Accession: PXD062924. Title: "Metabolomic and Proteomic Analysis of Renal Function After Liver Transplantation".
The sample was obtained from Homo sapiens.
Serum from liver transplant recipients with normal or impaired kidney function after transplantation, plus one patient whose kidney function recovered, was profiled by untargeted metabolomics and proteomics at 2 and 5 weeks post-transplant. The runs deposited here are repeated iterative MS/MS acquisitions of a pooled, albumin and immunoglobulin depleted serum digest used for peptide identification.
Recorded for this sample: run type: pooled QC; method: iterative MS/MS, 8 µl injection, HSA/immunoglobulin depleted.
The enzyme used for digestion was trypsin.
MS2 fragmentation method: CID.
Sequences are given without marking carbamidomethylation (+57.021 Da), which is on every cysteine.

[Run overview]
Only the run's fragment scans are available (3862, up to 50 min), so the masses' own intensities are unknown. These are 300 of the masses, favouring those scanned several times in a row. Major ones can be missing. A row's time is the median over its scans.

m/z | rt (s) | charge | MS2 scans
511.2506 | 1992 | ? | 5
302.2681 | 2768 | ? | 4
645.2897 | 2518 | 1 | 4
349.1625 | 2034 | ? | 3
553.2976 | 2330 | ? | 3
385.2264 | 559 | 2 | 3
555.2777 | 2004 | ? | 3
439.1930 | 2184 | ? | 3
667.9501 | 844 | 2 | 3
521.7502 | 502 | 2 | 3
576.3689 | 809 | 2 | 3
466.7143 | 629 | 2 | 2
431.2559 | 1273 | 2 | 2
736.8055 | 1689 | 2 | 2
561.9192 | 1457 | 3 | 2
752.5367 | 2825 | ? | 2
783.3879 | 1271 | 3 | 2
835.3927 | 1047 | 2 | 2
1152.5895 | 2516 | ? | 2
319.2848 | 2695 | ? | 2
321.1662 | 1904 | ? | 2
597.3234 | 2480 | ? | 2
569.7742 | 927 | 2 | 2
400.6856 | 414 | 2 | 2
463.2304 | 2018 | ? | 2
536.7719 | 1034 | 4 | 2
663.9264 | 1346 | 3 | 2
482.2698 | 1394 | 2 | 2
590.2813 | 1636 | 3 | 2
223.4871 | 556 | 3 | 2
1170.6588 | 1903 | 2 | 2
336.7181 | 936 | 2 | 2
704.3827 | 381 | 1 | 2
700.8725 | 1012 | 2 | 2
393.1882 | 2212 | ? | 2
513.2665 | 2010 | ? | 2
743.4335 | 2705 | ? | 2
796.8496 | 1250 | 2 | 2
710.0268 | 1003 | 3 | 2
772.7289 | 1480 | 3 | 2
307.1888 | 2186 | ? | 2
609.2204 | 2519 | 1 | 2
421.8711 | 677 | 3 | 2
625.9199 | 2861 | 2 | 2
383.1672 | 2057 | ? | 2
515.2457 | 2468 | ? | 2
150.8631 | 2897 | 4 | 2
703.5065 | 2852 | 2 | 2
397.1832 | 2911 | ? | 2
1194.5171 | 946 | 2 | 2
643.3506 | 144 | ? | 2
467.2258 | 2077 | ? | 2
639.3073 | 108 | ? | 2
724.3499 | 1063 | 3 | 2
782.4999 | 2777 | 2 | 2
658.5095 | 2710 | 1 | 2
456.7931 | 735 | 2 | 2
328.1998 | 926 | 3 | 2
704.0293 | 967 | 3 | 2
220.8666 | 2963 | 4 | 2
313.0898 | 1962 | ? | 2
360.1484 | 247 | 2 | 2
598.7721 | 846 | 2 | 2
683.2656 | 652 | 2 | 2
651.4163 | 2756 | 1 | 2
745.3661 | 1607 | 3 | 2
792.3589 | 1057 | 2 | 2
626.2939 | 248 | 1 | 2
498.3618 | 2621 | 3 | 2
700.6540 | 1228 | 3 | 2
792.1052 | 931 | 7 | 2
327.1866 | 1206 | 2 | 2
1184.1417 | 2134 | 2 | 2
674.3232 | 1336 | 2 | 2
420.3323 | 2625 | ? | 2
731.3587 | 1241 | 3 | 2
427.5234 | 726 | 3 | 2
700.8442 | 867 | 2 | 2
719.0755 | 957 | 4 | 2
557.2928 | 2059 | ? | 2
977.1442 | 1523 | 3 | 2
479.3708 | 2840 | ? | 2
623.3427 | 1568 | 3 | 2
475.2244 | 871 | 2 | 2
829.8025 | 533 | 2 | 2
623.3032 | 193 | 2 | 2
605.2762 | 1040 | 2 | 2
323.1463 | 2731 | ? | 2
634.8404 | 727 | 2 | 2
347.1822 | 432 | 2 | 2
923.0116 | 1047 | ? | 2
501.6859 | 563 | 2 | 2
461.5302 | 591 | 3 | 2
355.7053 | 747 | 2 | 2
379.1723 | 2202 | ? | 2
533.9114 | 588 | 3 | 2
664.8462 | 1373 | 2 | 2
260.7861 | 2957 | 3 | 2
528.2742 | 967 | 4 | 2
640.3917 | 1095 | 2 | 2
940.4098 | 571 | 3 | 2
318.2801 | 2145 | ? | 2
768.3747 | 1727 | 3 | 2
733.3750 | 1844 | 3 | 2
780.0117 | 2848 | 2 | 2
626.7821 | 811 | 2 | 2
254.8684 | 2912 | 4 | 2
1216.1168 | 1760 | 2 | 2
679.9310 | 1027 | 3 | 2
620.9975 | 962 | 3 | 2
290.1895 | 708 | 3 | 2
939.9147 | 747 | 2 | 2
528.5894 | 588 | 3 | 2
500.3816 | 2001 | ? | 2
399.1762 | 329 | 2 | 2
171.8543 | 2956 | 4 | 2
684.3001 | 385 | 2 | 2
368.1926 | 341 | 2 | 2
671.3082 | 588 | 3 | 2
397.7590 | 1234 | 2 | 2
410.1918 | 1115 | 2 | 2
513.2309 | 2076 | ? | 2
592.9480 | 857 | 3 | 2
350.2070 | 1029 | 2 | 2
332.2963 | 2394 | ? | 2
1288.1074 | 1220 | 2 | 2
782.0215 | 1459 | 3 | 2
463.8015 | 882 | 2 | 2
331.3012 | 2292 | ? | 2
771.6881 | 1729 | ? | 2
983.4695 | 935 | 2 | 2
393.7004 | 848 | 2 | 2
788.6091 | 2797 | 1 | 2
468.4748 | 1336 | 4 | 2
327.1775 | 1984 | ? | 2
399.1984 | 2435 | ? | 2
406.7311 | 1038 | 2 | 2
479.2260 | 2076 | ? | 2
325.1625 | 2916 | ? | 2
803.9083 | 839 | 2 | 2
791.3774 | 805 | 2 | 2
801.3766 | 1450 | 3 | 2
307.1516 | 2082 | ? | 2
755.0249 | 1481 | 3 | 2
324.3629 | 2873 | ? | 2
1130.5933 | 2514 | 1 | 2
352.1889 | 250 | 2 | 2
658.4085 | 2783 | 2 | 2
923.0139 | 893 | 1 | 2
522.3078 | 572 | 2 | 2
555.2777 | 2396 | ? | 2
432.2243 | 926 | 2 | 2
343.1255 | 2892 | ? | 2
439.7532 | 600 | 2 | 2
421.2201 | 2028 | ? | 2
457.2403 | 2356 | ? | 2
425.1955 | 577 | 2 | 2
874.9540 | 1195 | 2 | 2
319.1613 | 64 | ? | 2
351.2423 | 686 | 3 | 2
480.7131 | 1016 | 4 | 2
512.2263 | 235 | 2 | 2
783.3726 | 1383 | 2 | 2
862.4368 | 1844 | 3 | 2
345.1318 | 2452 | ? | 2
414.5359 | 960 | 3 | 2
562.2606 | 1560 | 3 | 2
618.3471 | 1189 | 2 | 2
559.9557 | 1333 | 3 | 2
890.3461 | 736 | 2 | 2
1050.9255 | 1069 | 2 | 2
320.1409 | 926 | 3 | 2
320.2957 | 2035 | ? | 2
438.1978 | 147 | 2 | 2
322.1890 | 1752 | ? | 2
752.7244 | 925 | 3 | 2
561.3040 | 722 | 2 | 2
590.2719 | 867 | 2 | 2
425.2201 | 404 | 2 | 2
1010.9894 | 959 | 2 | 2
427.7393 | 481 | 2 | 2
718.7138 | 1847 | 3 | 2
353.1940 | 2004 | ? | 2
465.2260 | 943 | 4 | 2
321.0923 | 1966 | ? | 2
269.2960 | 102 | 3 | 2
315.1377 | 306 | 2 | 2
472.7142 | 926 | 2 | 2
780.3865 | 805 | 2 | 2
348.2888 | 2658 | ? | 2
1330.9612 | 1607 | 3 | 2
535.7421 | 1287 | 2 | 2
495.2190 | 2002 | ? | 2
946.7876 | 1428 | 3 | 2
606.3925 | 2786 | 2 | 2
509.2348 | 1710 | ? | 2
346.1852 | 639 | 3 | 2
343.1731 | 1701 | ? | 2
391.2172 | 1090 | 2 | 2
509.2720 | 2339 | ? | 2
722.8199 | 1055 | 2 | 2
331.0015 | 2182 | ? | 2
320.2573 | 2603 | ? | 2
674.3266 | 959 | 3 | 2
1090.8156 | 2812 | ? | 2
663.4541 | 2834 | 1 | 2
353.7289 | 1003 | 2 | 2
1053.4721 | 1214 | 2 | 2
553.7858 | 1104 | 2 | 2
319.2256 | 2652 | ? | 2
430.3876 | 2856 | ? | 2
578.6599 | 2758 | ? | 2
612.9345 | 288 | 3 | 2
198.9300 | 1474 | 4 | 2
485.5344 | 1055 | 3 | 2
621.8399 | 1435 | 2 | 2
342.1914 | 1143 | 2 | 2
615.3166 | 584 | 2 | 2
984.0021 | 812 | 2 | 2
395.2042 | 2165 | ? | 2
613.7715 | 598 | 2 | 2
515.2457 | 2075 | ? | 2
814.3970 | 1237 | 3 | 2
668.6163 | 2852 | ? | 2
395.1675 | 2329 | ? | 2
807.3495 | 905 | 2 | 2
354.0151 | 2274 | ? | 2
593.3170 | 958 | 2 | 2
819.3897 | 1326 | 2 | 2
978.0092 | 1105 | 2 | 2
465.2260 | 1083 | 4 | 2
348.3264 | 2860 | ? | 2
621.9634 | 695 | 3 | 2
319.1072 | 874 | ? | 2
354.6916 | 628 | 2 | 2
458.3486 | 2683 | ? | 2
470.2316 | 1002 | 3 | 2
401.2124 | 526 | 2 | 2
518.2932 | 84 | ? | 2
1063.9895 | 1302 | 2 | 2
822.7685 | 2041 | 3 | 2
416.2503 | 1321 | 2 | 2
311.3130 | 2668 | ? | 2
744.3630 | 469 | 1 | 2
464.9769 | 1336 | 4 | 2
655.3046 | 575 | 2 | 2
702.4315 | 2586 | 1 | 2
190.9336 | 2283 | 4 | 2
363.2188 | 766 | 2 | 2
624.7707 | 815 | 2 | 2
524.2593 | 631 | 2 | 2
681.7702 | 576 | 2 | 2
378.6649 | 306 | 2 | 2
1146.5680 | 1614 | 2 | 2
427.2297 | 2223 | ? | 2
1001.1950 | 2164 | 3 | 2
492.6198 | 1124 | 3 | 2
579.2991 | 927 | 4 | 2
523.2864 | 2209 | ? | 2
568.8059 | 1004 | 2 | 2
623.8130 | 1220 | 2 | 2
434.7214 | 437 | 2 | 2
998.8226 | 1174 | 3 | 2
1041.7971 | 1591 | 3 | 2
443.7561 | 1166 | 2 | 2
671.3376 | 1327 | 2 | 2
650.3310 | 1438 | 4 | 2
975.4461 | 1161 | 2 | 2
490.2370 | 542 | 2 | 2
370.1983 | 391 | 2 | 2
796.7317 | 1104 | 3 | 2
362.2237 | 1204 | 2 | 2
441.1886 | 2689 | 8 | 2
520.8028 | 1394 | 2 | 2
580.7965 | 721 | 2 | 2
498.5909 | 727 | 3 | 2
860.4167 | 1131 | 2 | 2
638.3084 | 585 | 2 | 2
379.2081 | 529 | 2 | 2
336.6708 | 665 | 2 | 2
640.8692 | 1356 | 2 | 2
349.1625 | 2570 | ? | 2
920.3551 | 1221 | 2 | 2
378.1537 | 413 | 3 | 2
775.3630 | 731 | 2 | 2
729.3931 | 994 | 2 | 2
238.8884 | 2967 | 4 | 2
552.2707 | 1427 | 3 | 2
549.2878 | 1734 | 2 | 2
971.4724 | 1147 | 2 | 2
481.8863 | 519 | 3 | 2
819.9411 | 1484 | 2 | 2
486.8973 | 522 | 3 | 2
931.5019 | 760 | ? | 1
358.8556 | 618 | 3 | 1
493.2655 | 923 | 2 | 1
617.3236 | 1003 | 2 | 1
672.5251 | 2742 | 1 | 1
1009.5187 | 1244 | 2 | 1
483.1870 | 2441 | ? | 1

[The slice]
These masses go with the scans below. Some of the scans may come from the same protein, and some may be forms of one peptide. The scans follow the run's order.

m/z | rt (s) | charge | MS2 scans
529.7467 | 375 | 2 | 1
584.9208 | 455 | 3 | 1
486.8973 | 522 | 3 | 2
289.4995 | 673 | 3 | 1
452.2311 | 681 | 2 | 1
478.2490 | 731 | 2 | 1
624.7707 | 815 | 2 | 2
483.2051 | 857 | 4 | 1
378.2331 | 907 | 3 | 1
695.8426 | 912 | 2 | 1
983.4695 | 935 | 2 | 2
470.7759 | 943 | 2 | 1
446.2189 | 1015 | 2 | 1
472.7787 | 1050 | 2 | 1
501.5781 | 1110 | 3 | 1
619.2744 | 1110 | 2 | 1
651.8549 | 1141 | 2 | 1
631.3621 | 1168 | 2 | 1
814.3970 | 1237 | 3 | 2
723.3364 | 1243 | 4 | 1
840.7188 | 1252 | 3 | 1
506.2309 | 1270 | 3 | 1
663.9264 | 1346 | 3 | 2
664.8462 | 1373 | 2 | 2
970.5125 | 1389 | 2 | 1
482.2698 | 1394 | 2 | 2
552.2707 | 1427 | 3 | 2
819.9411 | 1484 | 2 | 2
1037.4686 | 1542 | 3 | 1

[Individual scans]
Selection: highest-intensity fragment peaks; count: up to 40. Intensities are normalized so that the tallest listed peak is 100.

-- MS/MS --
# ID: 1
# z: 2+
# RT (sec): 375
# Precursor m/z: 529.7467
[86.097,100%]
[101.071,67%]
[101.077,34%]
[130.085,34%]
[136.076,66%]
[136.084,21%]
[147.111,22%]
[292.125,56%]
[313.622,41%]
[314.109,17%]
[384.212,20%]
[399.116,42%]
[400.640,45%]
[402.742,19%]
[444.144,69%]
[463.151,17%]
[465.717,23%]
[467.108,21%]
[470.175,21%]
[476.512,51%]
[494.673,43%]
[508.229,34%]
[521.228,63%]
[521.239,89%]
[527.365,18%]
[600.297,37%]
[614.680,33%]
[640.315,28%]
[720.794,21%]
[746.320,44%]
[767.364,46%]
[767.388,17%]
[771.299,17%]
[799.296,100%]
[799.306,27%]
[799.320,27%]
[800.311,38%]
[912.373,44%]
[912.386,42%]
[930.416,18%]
Annotation: 86.097 = imm(L/I); 799.296 = b7; 521.239 = precursor-NH3 2+; 101.071 = a2; 136.076 = imm(Y); 292.125 = b3; 767.364 = y6; 912.386 = b8; 130.085 = y1-NH3; 508.229 = y4-NH3; 465.717 = y7 2+; 147.111 = y1; 930.416 = y7; 771.299 = a7
Best candidate: GAYQNNEIK with a sodium ion in place of a proton (+21.982 Da) (unlocalised)
Est. probability: 0.90

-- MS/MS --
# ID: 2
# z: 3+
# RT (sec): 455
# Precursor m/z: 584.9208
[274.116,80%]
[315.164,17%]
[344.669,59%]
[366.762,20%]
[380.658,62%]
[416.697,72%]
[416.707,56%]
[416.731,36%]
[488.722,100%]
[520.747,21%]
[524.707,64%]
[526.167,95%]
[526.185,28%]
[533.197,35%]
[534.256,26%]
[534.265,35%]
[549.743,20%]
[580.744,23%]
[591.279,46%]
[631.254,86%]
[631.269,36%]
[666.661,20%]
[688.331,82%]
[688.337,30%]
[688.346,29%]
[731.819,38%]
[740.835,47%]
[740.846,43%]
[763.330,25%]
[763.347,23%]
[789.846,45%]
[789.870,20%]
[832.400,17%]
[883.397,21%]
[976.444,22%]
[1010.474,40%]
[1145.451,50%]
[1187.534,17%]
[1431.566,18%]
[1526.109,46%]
Annotation: 488.722 = y11 2+; 416.697 = y9 2+; 344.669 = y7 2+; 1145.451 = b13-NH3; 591.279 = y6; 789.846 = y17 2+; 534.265 = y5; 688.337 = y7; 580.744 = y13-NH3 2+; 976.444 = y11; 832.400 = y9
Best candidate: SSAGSWNSGSSGPGSTGNR
Est. probability: 0.90

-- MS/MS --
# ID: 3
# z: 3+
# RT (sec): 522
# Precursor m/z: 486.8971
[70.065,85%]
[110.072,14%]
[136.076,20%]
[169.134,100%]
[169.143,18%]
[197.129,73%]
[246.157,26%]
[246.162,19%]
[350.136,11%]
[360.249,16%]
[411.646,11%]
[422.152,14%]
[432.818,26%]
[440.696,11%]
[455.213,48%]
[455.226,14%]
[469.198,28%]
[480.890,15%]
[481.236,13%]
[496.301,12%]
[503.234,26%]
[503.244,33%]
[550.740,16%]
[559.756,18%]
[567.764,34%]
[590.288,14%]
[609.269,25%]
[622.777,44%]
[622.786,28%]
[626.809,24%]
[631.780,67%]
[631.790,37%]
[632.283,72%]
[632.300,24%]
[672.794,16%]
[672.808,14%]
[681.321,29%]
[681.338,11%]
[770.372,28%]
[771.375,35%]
Annotation: 169.134 = a2; 70.065 = imm(P); 197.129 = b2; 632.283 = y10 2+ 13C; 631.780 = y10 2+; 455.213 = b4; 622.777 = y10-H2O 2+; 681.321 = y11 2+; 770.372 = y6; 246.157 = y2; 136.076 = imm(Y); 480.890 = precursor-H2O 3+; 110.072 = imm(H); 672.808 = y11-NH3 2+; 496.301 = y4
Best candidate: PVEEYANCHLAR
Est. probability: 0.99

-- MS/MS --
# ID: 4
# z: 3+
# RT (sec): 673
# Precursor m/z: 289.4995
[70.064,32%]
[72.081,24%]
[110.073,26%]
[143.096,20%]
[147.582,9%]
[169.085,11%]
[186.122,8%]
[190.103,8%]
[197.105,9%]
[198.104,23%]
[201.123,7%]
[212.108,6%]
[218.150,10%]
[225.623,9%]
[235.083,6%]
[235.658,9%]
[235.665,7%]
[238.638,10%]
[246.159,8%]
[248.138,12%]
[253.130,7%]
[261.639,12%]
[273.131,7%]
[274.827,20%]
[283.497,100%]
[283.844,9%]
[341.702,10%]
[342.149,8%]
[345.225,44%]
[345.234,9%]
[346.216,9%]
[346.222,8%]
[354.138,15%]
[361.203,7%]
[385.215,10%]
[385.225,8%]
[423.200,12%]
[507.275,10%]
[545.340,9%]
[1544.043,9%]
Annotation: 283.497 = precursor-H2O 3+; 345.225 = y3; 70.064 = imm(P); 110.073 = imm(H); 72.081 = imm(V); 261.639 = b5 2+; 423.200 = b4; 341.702 = y6 2+; 385.215 = y7 2+; 545.340 = y5; 246.159 = y2; 201.123 = internal TV
Best candidate: PSHTVVAR
Est. probability: 0.99

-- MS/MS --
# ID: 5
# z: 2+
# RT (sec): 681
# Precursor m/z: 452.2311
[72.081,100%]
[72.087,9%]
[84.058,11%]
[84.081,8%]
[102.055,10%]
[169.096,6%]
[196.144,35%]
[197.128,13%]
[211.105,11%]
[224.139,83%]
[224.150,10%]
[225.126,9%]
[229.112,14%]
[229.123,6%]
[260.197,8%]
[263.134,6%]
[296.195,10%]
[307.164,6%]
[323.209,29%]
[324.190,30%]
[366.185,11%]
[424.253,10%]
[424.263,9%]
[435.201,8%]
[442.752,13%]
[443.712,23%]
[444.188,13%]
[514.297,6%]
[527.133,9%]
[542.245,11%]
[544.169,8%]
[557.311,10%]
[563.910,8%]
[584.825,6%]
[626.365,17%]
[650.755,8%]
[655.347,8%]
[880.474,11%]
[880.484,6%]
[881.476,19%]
Annotation: -
Best candidate: no confident match

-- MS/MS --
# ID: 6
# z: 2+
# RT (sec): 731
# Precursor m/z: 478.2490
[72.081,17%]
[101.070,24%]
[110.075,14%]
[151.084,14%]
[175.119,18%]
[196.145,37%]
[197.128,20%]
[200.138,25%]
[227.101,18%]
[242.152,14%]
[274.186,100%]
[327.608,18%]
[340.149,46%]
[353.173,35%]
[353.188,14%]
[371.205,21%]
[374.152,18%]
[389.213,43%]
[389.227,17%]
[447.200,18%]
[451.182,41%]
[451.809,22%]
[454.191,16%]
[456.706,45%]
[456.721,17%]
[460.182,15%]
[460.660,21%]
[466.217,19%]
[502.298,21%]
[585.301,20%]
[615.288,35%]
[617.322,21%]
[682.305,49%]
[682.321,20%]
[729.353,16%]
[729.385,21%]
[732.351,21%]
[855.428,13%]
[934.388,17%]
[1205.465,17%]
Annotation: 274.186 = y2; 682.305 = b6; 389.213 = y3; 101.070 = a1; 502.298 = y4; 371.205 = y3-H2O; 617.322 = y5; 175.119 = y1; 72.081 = imm(V); 454.191 = b4; 242.152 = b2
Best candidate: QID(-h2o)DIDVR
Est. probability: 0.55

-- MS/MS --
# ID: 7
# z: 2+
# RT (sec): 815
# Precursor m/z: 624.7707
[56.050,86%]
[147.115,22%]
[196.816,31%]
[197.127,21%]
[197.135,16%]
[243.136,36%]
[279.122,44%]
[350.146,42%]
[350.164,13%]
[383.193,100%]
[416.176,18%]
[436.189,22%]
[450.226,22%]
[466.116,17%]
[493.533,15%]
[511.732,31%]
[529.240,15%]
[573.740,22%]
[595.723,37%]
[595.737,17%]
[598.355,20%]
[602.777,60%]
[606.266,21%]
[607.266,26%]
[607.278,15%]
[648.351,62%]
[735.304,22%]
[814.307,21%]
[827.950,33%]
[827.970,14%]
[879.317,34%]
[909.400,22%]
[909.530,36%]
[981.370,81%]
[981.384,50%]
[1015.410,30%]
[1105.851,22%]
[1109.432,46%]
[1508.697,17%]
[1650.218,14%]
Annotation: 383.193 = b4; 981.370 = y8; 1109.432 = y10; 735.304 = y6; 197.127 = b2; 606.266 = y5
Best candidate: (+26)-LGADMEDVCGR
Est. probability: 0.90

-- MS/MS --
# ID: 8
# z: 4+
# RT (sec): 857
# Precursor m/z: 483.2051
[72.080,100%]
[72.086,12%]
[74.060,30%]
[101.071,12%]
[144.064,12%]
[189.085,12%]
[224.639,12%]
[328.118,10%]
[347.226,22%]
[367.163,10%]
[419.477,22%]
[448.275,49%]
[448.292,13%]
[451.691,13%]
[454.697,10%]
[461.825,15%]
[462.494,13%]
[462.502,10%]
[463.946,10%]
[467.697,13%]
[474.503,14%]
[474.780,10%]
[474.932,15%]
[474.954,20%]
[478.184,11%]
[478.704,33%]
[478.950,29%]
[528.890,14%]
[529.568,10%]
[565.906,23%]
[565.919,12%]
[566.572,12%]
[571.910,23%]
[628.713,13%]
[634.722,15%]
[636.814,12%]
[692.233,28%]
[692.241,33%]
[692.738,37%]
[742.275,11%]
Annotation: -
Best candidate: not identified

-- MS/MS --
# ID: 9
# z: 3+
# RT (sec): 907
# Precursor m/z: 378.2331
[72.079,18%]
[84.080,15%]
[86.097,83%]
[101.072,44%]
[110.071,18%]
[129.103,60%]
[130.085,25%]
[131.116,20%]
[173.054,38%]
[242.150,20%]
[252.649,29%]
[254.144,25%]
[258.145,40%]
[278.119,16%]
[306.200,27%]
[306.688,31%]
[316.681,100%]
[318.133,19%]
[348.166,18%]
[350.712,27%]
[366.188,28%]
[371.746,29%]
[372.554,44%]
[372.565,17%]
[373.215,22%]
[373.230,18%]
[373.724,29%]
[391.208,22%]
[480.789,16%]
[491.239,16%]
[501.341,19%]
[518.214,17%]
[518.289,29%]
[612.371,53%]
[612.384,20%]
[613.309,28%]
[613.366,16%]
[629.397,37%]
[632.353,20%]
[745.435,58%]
Annotation: 316.681 = b5 2+; 86.097 = imm(L/I); 129.103 = y1-H2O; 745.435 = b6; 612.371 = y5-NH3; 101.072 = imm(Q); 372.554 = precursor-NH3 3+; 258.145 = y2-NH3; 629.397 = y5; 306.688 = y5-NH3 2+; 252.649 = b4 2+; 371.746 = y6 2+; 130.085 = y1-NH3; 391.208 = b3; 373.215 = b6 2+; 242.150 = internal IQ; 632.353 = b5; 501.341 = y4; 72.079 = imm(V); 110.071 = imm(H); 84.080 = imm(K-NH3)
Best candidate: (+26)-VQHIQLLQK
Est. probability: 0.85

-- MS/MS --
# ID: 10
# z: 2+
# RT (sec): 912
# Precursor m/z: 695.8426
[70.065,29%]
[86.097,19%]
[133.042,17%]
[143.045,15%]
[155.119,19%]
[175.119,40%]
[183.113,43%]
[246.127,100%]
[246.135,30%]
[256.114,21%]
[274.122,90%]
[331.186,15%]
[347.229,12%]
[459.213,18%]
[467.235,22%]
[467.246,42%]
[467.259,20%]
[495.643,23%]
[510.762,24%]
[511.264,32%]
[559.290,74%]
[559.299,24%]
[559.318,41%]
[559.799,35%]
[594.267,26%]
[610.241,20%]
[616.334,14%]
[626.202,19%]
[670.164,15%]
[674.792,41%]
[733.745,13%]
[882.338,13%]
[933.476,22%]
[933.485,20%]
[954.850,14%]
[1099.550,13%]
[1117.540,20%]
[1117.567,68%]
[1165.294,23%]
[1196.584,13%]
Annotation: 246.127 = a2; 274.122 = b2; 559.290 = y10 2+; 1117.567 = y10; 467.246 = y8 2+; 559.318 = y5; 175.119 = y1; 70.065 = imm(P); 510.762 = y9 2+; 933.476 = y8; 256.114 = b2-H2O; 86.097 = imm(L/I); 133.042 = a1; 1099.550 = y10-H2O
Best candidate: CLPSPNYVVADR
Est. probability: 0.80

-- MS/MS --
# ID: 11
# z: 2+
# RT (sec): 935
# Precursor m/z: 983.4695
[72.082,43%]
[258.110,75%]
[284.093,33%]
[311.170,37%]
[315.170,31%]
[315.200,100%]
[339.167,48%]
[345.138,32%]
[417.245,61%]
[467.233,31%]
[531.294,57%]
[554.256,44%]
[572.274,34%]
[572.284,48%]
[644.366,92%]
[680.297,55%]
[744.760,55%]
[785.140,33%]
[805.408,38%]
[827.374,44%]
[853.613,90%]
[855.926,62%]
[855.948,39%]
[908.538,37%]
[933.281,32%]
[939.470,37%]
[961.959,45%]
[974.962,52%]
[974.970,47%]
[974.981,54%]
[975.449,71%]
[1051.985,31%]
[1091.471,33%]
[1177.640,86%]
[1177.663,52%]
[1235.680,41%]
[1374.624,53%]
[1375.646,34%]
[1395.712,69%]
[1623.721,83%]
Annotation: 315.200 = y3; 1374.624 = b12; 974.962 = precursor-NH3 2+; 554.256 = y10-NH3 2+; 72.082 = imm(V)
Best candidate: CPFPSRPDNGFVNYPAK
Est. probability: 0.45

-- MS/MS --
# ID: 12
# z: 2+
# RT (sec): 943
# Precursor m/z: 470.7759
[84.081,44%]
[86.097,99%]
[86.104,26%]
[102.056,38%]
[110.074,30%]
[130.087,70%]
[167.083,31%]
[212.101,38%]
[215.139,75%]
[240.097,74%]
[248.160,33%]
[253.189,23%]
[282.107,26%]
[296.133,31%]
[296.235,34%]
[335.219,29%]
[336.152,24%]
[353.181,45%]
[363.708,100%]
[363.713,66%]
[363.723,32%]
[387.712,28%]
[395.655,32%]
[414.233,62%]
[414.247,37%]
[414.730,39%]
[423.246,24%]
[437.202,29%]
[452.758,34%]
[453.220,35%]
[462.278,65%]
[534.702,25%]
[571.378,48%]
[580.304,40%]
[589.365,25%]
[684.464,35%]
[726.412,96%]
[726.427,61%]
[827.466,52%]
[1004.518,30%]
Annotation: 86.097 = imm(L/I); 726.412 = y6; 215.139 = b2; 130.087 = y1-NH3; 363.713 = y6 2+; 414.233 = y7 2+; 827.466 = y7; 84.081 = imm(K-NH3); 580.304 = b5; 248.160 = y2; 110.074 = imm(H); 589.365 = y5
Best candidate: LTHDIITK
Est. probability: 0.98

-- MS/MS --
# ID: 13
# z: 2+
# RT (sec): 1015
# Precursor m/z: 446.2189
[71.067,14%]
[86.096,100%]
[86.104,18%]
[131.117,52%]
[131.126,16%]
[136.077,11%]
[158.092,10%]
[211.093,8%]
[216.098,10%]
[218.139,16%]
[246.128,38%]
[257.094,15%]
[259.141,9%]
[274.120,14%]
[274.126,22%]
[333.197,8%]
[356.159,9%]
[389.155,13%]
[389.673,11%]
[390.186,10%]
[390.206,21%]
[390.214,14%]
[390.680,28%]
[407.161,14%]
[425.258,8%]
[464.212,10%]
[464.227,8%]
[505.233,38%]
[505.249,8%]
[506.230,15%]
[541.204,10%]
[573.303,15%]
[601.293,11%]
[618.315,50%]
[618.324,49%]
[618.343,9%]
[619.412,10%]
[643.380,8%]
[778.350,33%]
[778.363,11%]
Annotation: 86.096 = imm(L/I); 618.324 = y5; 505.233 = y4; 246.128 = a2; 778.350 = y6; 390.206 = y3; 274.120 = b2; 389.673 = y6 2+; 601.293 = y5-NH3; 158.092 = y1-NH3; 216.098 = internal NT; 259.141 = y2-NH3
Best candidate: LCLDNTR
Est. probability: 0.98

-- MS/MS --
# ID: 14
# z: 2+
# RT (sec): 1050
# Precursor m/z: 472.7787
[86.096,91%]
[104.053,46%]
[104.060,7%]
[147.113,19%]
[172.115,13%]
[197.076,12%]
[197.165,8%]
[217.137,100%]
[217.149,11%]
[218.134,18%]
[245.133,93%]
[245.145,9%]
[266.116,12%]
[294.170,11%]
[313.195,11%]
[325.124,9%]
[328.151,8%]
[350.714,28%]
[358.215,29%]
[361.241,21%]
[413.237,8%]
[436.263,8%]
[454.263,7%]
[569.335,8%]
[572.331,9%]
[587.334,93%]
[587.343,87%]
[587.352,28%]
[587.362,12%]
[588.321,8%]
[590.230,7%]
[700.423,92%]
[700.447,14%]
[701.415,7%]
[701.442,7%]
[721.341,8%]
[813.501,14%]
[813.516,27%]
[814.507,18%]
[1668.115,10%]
Annotation: 217.137 = a2; 245.133 = b2; 700.423 = y6; 86.096 = imm(L/I); 587.343 = y5; 104.053 = imm(M); 358.215 = b3; 350.714 = y6 2+; 361.241 = y3; 147.113 = y1; 813.501 = y7; 294.170 = y5 2+; 569.335 = y5-H2O; 328.151 = internal PET
Best candidate: MLLPETLK
Est. probability: 0.98

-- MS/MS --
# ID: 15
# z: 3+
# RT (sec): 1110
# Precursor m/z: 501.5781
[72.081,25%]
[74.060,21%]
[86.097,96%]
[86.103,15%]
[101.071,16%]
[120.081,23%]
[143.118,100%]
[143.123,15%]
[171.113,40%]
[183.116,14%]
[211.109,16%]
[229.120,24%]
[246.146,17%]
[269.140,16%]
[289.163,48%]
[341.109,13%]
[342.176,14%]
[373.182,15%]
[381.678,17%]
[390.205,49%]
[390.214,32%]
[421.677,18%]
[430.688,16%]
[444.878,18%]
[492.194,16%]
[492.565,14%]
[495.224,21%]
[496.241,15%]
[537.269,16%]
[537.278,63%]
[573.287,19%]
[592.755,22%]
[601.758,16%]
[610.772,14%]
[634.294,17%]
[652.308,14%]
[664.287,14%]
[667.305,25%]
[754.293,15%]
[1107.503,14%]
Annotation: 143.118 = a2; 86.097 = imm(L/I); 537.278 = y4; 390.205 = y3; 289.163 = y2; 171.113 = b2; 72.081 = imm(V); 229.120 = internal ID; 120.081 = imm(F); 74.060 = imm(T); 444.878 = y11 3+; 381.678 = y6 2+; 634.294 = y5; 601.758 = y10-NH3 2+; 101.071 = imm(Q); 269.140 = y4 2+; 373.182 = y3-NH3; 342.176 = internal VNQ
Best candidate: GLIDEVNQD(-h2o)FTNR
Est. probability: 0.30
Competing matches: GLIDE(-h2o)VNQDFTNR, probability 0.30; GLID(-h2o)EVNQDFTNR, probability 0.30
The site of the modification is ambiguous.

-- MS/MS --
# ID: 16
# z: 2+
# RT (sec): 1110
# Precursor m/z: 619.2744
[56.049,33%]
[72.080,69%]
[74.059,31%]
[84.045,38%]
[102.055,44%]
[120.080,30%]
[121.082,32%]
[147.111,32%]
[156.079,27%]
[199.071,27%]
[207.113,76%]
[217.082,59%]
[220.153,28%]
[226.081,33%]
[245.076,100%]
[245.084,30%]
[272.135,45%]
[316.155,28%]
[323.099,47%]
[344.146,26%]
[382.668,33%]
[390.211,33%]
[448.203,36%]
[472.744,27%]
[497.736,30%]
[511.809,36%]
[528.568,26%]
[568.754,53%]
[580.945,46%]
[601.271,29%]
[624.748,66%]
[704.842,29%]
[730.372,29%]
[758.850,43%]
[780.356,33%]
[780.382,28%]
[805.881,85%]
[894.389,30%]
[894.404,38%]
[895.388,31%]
Annotation: 245.076 = b2; 72.080 = imm(V); 217.082 = a2; 272.135 = y2-NH3; 102.055 = imm(E); 84.045 = imm(E-H2O); 894.404 = y7; 390.211 = y3; 780.356 = y6; 74.059 = imm(T); 120.080 = imm(F); 316.155 = a3; 344.146 = b3
Best candidate: DEVNQDFTNR
Est. probability: 0.65

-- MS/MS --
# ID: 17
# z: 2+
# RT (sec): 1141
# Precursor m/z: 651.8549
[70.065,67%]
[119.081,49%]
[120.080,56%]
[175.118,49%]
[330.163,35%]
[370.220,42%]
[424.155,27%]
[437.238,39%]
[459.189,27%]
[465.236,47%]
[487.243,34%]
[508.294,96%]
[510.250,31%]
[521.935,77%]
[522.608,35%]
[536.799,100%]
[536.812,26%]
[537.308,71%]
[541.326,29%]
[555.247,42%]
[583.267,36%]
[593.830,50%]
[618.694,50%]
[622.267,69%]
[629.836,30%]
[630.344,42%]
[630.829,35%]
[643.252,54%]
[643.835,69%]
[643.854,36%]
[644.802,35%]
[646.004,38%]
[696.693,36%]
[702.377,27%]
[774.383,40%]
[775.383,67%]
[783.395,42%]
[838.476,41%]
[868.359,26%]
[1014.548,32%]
Annotation: -
Best candidate: none found

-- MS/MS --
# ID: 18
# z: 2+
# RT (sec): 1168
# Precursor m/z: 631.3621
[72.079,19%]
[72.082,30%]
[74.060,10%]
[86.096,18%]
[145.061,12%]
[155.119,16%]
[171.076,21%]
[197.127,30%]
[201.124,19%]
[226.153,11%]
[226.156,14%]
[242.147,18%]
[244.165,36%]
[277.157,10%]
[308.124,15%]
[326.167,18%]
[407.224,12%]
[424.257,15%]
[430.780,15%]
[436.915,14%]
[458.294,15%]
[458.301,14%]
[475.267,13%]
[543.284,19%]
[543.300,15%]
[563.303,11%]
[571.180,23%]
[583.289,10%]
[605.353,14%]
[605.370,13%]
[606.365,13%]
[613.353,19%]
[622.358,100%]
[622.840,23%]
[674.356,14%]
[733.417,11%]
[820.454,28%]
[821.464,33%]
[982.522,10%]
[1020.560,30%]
Annotation: 622.358 = precursor-H2O 2+; 244.165 = y2; 1020.560 = y9; 72.082 = imm(V); 820.454 = y7; 622.840 = precursor-NH3 2+; 242.147 = b2; 86.096 = imm(L/I); 326.167 = b3-NH3; 424.257 = b4-H2O; 458.294 = y4; 605.370 = y5; 733.417 = y6; 226.153 = y2-H2O; 74.060 = imm(T)
Best candidate: QLTVSQFTLPK
Est. probability: 0.99

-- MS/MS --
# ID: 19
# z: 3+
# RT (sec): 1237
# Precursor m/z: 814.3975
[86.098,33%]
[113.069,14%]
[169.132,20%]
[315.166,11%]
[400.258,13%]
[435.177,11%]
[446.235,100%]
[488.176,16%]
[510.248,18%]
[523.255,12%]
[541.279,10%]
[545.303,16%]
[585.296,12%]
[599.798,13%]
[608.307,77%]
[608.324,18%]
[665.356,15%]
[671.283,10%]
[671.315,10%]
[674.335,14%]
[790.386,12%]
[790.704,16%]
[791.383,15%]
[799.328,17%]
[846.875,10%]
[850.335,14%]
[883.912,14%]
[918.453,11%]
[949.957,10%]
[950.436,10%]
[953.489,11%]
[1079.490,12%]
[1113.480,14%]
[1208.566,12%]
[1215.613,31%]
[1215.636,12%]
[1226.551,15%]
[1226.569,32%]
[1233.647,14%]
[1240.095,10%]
Annotation: 446.235 = y4; 608.307 = y11 2+; 86.098 = imm(L/I); 1226.569 = b11; 1215.613 = y11; 510.248 = y9 2+; 799.328 = b7; 545.303 = y5; 1113.480 = b10; 599.798 = y11-NH3 2+; 1208.566 = b11-H2O; 790.386 = y7; 918.453 = y8; 315.166 = internal SIN; 671.315 = internal PVTQNM
Best candidate: FSDASYQSINIPVTQNMVPSSR
Est. probability: 0.90

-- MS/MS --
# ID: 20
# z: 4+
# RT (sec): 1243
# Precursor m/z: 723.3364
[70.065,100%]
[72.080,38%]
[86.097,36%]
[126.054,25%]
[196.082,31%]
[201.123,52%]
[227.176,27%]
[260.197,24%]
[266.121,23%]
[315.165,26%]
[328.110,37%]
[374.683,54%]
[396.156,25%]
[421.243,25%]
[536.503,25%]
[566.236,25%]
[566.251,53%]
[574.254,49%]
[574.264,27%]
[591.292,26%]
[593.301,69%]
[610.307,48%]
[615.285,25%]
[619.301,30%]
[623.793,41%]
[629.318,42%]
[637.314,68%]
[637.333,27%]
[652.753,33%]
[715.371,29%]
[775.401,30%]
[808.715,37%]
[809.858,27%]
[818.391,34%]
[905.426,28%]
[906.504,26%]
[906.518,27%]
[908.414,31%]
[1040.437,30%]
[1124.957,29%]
Annotation: 70.065 = imm(P); 637.314 = y12 2+; 72.080 = imm(V); 328.110 = b3-H2O; 86.097 = imm(L/I); 818.391 = y7; 652.753 = b13 2+; 908.414 = b18 2+; 1040.437 = b11-H2O; 905.426 = y8; 260.197 = y2
Best candidate: EESSSGSSHAVMDISLPTGISANEEDLK
Est. probability: 0.60

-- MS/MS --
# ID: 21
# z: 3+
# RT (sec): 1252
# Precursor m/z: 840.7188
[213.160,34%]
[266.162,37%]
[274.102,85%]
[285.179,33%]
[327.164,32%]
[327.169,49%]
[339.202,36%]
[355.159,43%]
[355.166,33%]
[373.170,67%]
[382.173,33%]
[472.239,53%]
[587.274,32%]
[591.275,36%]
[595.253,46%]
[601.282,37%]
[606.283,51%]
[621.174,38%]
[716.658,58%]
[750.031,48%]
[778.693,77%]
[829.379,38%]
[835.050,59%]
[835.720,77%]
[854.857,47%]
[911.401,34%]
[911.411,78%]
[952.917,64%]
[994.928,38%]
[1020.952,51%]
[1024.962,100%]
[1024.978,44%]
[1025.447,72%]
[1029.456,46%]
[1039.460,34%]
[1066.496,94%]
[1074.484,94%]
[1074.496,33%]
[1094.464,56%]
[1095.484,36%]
Annotation: 1024.962 = y18 2+; 274.102 = b3; 373.170 = b4; 835.050 = precursor-NH3 3+; 472.239 = b5; 355.159 = b4-H2O; 266.162 = y2-H2O; 382.173 = y3-NH3; 1074.496 = y19 2+; 587.274 = b6
Best candidate: ADSVVDLLSYNVQGSGETTYDHK and a sodium ion in place of a proton (+21.982 Da), position not fixed by the fragments
Est. probability: 0.40

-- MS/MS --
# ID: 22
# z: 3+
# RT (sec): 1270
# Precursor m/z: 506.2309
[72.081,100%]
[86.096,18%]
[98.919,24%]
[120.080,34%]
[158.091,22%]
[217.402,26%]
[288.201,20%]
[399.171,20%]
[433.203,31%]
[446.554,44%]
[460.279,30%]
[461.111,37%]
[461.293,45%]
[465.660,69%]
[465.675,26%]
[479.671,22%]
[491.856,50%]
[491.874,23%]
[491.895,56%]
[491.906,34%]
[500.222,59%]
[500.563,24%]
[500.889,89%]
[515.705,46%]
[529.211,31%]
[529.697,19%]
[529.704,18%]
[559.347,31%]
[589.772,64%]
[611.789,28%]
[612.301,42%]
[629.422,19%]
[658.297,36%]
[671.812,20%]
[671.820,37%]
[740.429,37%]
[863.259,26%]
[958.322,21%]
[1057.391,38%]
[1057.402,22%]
Annotation: 72.081 = imm(V); 500.222 = precursor-H2O 3+; 559.347 = y5; 460.279 = y4; 611.789 = y10 2+; 500.563 = precursor-NH3 3+; 1057.402 = b8; 158.091 = y1-NH3; 958.322 = b7; 288.201 = y2; 86.096 = imm(L/I)
Best candidate: MYLGYEYVTAIR and a calcium ion in place of two protons (+37.947 Da), position not fixed by the fragments
Est. probability: 0.30

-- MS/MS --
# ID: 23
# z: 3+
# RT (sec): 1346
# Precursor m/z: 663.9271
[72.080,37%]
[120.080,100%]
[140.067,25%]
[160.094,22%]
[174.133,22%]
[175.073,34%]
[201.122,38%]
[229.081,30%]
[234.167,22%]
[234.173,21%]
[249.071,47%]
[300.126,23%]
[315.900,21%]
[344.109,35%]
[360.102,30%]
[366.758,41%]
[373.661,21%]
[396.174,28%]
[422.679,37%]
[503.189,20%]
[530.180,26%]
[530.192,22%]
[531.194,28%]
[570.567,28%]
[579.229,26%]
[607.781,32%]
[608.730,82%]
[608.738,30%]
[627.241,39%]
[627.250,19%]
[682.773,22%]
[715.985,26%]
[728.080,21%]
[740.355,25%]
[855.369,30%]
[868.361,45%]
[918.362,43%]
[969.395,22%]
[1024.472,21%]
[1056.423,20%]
Annotation: 120.080 = imm(F); 608.730 = y9 2+; 627.241 = b5; 344.109 = b3; 360.102 = internal DED; 229.081 = b2; 969.395 = y7; 530.192 = b4; 1056.423 = y8
Best candidate: (+26)-DSDWPFCSDEDWNYK
Est. probability: 0.85

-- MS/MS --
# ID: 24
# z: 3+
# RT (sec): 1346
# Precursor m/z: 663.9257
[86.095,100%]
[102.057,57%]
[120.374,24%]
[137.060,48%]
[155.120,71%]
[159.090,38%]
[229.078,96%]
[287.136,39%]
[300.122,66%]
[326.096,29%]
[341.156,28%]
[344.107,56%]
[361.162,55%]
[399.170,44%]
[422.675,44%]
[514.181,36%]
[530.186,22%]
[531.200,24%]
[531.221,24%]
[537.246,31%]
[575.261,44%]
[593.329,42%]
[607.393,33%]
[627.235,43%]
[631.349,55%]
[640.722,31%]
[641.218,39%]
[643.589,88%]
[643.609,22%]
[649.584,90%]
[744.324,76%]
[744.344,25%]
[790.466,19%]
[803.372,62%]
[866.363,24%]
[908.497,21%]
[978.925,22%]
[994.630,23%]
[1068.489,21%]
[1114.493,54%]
The same neutral mass and time as scan 23, whose b2, b3, b4 and b5 recur. So this is probably the same peptide, though this scan can't settle it alone.
Annotation: -
Best candidate: unassigned

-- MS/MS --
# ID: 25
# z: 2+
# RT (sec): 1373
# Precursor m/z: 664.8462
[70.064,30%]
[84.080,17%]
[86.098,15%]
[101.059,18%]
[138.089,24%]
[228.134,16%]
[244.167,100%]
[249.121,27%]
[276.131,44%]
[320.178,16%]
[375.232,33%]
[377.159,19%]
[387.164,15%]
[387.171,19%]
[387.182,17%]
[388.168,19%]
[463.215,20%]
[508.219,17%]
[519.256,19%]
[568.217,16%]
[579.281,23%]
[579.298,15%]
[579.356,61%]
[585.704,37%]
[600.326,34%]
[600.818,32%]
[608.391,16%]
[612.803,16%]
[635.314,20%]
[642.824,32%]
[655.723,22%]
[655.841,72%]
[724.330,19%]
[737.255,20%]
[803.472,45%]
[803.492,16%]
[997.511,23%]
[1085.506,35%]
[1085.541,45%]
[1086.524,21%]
Annotation: -
Best candidate: unknown

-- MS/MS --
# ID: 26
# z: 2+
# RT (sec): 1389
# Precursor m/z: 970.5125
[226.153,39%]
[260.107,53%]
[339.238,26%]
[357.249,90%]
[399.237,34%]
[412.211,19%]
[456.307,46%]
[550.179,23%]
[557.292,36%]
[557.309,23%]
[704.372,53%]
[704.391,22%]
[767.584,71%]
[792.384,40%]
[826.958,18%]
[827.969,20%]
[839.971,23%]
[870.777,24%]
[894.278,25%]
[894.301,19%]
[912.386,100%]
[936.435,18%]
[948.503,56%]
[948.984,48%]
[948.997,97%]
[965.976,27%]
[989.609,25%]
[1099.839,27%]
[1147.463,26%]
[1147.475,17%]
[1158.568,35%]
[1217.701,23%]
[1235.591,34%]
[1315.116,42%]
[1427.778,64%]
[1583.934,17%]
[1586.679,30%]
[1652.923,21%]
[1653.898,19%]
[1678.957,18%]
Annotation: -
Best candidate: unknown

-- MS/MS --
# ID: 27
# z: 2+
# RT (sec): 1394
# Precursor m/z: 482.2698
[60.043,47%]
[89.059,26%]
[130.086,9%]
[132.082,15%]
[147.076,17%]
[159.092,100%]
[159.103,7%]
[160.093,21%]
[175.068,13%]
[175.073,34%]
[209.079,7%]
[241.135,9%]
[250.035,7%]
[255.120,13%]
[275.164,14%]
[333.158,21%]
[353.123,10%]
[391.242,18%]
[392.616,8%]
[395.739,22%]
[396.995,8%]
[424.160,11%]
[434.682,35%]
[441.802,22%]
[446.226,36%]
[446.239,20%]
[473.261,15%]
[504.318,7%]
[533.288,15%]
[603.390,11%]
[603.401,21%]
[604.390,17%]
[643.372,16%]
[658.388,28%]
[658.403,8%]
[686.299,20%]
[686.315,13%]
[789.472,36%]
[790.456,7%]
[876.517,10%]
Annotation: 159.092 = imm(W); 60.043 = a1; 789.472 = y6; 175.073 = b2; 333.158 = a3; 391.242 = y3; 147.076 = a2; 473.261 = precursor-H2O 2+; 603.390 = y5; 876.517 = y7; 130.086 = y1-NH3; 504.318 = y4
Best candidate: SSWVLLMK
Est. probability: 0.98

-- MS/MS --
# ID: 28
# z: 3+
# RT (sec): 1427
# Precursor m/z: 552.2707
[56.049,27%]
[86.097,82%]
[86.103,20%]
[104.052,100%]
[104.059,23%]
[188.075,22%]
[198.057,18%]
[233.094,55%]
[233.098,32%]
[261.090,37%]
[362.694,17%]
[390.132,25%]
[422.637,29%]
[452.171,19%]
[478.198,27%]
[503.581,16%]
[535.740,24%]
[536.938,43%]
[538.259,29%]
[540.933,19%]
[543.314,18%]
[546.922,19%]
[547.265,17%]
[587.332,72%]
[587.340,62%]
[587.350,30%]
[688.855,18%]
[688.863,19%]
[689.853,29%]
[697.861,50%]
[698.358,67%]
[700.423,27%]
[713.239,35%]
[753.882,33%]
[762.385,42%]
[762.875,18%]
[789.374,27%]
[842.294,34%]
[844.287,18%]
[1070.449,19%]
Annotation: 104.052 = imm(M); 86.097 = imm(L/I); 698.358 = y12 2+ 13C; 587.340 = y5; 233.094 = a2; 697.861 = y12 2+; 762.385 = y13 2+; 261.090 = b2; 842.294 = b7; 700.423 = y6; 390.132 = b3; 688.863 = y12-H2O 2+
Best candidate: MEEVEAMLLPETLK with a sodium ion in place of a proton (+21.982 Da); the site is not settled
Est. probability: 0.40

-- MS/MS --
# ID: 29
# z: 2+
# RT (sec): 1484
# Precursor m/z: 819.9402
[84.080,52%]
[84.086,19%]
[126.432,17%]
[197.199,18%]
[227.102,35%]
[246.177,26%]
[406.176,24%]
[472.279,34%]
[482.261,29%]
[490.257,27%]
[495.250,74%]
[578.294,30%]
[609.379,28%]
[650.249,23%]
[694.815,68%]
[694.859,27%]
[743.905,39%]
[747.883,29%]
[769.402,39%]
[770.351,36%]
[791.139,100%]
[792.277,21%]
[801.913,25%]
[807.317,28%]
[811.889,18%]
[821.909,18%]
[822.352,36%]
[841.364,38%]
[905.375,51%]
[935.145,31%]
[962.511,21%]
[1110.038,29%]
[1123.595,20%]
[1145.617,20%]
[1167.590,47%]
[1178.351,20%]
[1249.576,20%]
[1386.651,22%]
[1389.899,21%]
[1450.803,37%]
Annotation: -
Best candidate: unidentified

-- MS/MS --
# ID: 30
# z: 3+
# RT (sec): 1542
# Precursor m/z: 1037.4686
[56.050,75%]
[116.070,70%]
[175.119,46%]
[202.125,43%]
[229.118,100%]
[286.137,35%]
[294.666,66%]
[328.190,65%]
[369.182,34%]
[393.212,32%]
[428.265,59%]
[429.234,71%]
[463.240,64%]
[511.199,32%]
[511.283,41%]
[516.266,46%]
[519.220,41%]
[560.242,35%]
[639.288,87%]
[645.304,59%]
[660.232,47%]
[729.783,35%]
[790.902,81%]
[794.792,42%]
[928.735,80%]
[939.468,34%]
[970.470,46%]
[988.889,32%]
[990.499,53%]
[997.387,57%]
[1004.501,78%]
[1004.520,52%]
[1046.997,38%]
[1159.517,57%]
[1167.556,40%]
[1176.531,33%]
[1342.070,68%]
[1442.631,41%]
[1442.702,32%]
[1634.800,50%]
Annotation: -
Best candidate: unidentified

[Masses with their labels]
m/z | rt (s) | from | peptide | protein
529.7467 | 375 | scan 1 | GAYQNNEIK and a sodium ion in place of a proton (+21.982 Da), position not fixed by the fragments | APOB
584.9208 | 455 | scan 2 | SSAGSWNSGSSGPGSTGNR | FGA
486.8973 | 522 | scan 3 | PVEEYANCHLAR | TF
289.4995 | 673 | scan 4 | PSHTVVAR | TF
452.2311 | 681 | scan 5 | no label | -
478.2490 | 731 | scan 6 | QID(-h2o)DIDVR (uncertain) | APOB, if the peptide is right
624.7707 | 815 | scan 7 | (+26)-LGADMEDVCGR | APOE
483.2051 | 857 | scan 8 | no label | -
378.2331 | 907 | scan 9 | (+26)-VQHIQLLQK | FGA
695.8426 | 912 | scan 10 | CLPSPNYVVADR (uncertain) | PLG, if the peptide is right
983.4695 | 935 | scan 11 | CPFPSRPDNGFVNYPAK (only a guess) | APOH, if the peptide is right
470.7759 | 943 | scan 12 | LTHDIITK | SERPINA1
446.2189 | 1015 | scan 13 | LCLDNTR | TF
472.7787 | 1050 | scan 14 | MLLPETLK | SERPINA3
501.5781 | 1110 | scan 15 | GLIDEVNQD(-h2o)FTNR (site uncertain) | FGA
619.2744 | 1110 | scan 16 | DEVNQDFTNR (uncertain) | FGA, if the peptide is right
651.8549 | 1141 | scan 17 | no label | -
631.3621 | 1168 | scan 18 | QLTVSQFTLPK | APOB
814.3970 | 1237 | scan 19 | FSDASYQSINIPVTQNMVPSSR | C5
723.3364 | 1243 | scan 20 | EESSSGSSHAVMDISLPTGISANEEDLK (uncertain) | C5, if the peptide is right
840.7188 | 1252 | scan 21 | ADSVVDLLSYNVQGSGETTYDHK with a sodium ion in place of a proton (+21.982 Da) (unlocalised) (only a guess) | APOB, if the peptide is right
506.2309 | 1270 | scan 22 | MYLGYEYVTAIR plus a calcium ion in place of two protons (+37.947 Da), site not determined (only a guess) | TF, if the peptide is right
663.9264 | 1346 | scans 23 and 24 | (+26)-DSDWPFCSDEDWNYK | FGA
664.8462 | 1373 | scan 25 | no label | -
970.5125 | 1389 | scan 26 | no label | -
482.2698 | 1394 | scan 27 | SSWVLLMK | SERPINA1
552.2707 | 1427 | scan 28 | MEEVEAMLLPETLK + a sodium ion in place of a proton (+21.982 Da) (site open) (only a guess) | SERPINA3, if the peptide is right
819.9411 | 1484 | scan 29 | no label | -
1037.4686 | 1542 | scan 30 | no label | -

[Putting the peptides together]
- Scans 1 and 18: 2 peptides of Apolipoprotein B-100 (APOB, P04114). These scans cover residues 1829-1837 and 3819-3829 of its 4563 residues. Scans 6 and 21 may belong here too.
- Scans 2, 9, 15 and 23: 4 peptides of Fibrinogen alpha chain (FGA, P02671). These scans cover residues 49-63, 72-84, 149-157 and 290-308 of its 866 residues. Scan 16 may belong here too.
- Scans 3, 4 and 13: 3 peptides of Serotransferrin (TF, P02787). These scans cover residues 245-251, 266-273 and 589-600 of its 698 residues. Scan 22 may belong here too.
- Scans 12 and 27: 2 peptides of Alpha-1-antitrypsin (SERPINA1, P01009). These scans cover residues 260-267 and 291-298 of its 418 residues.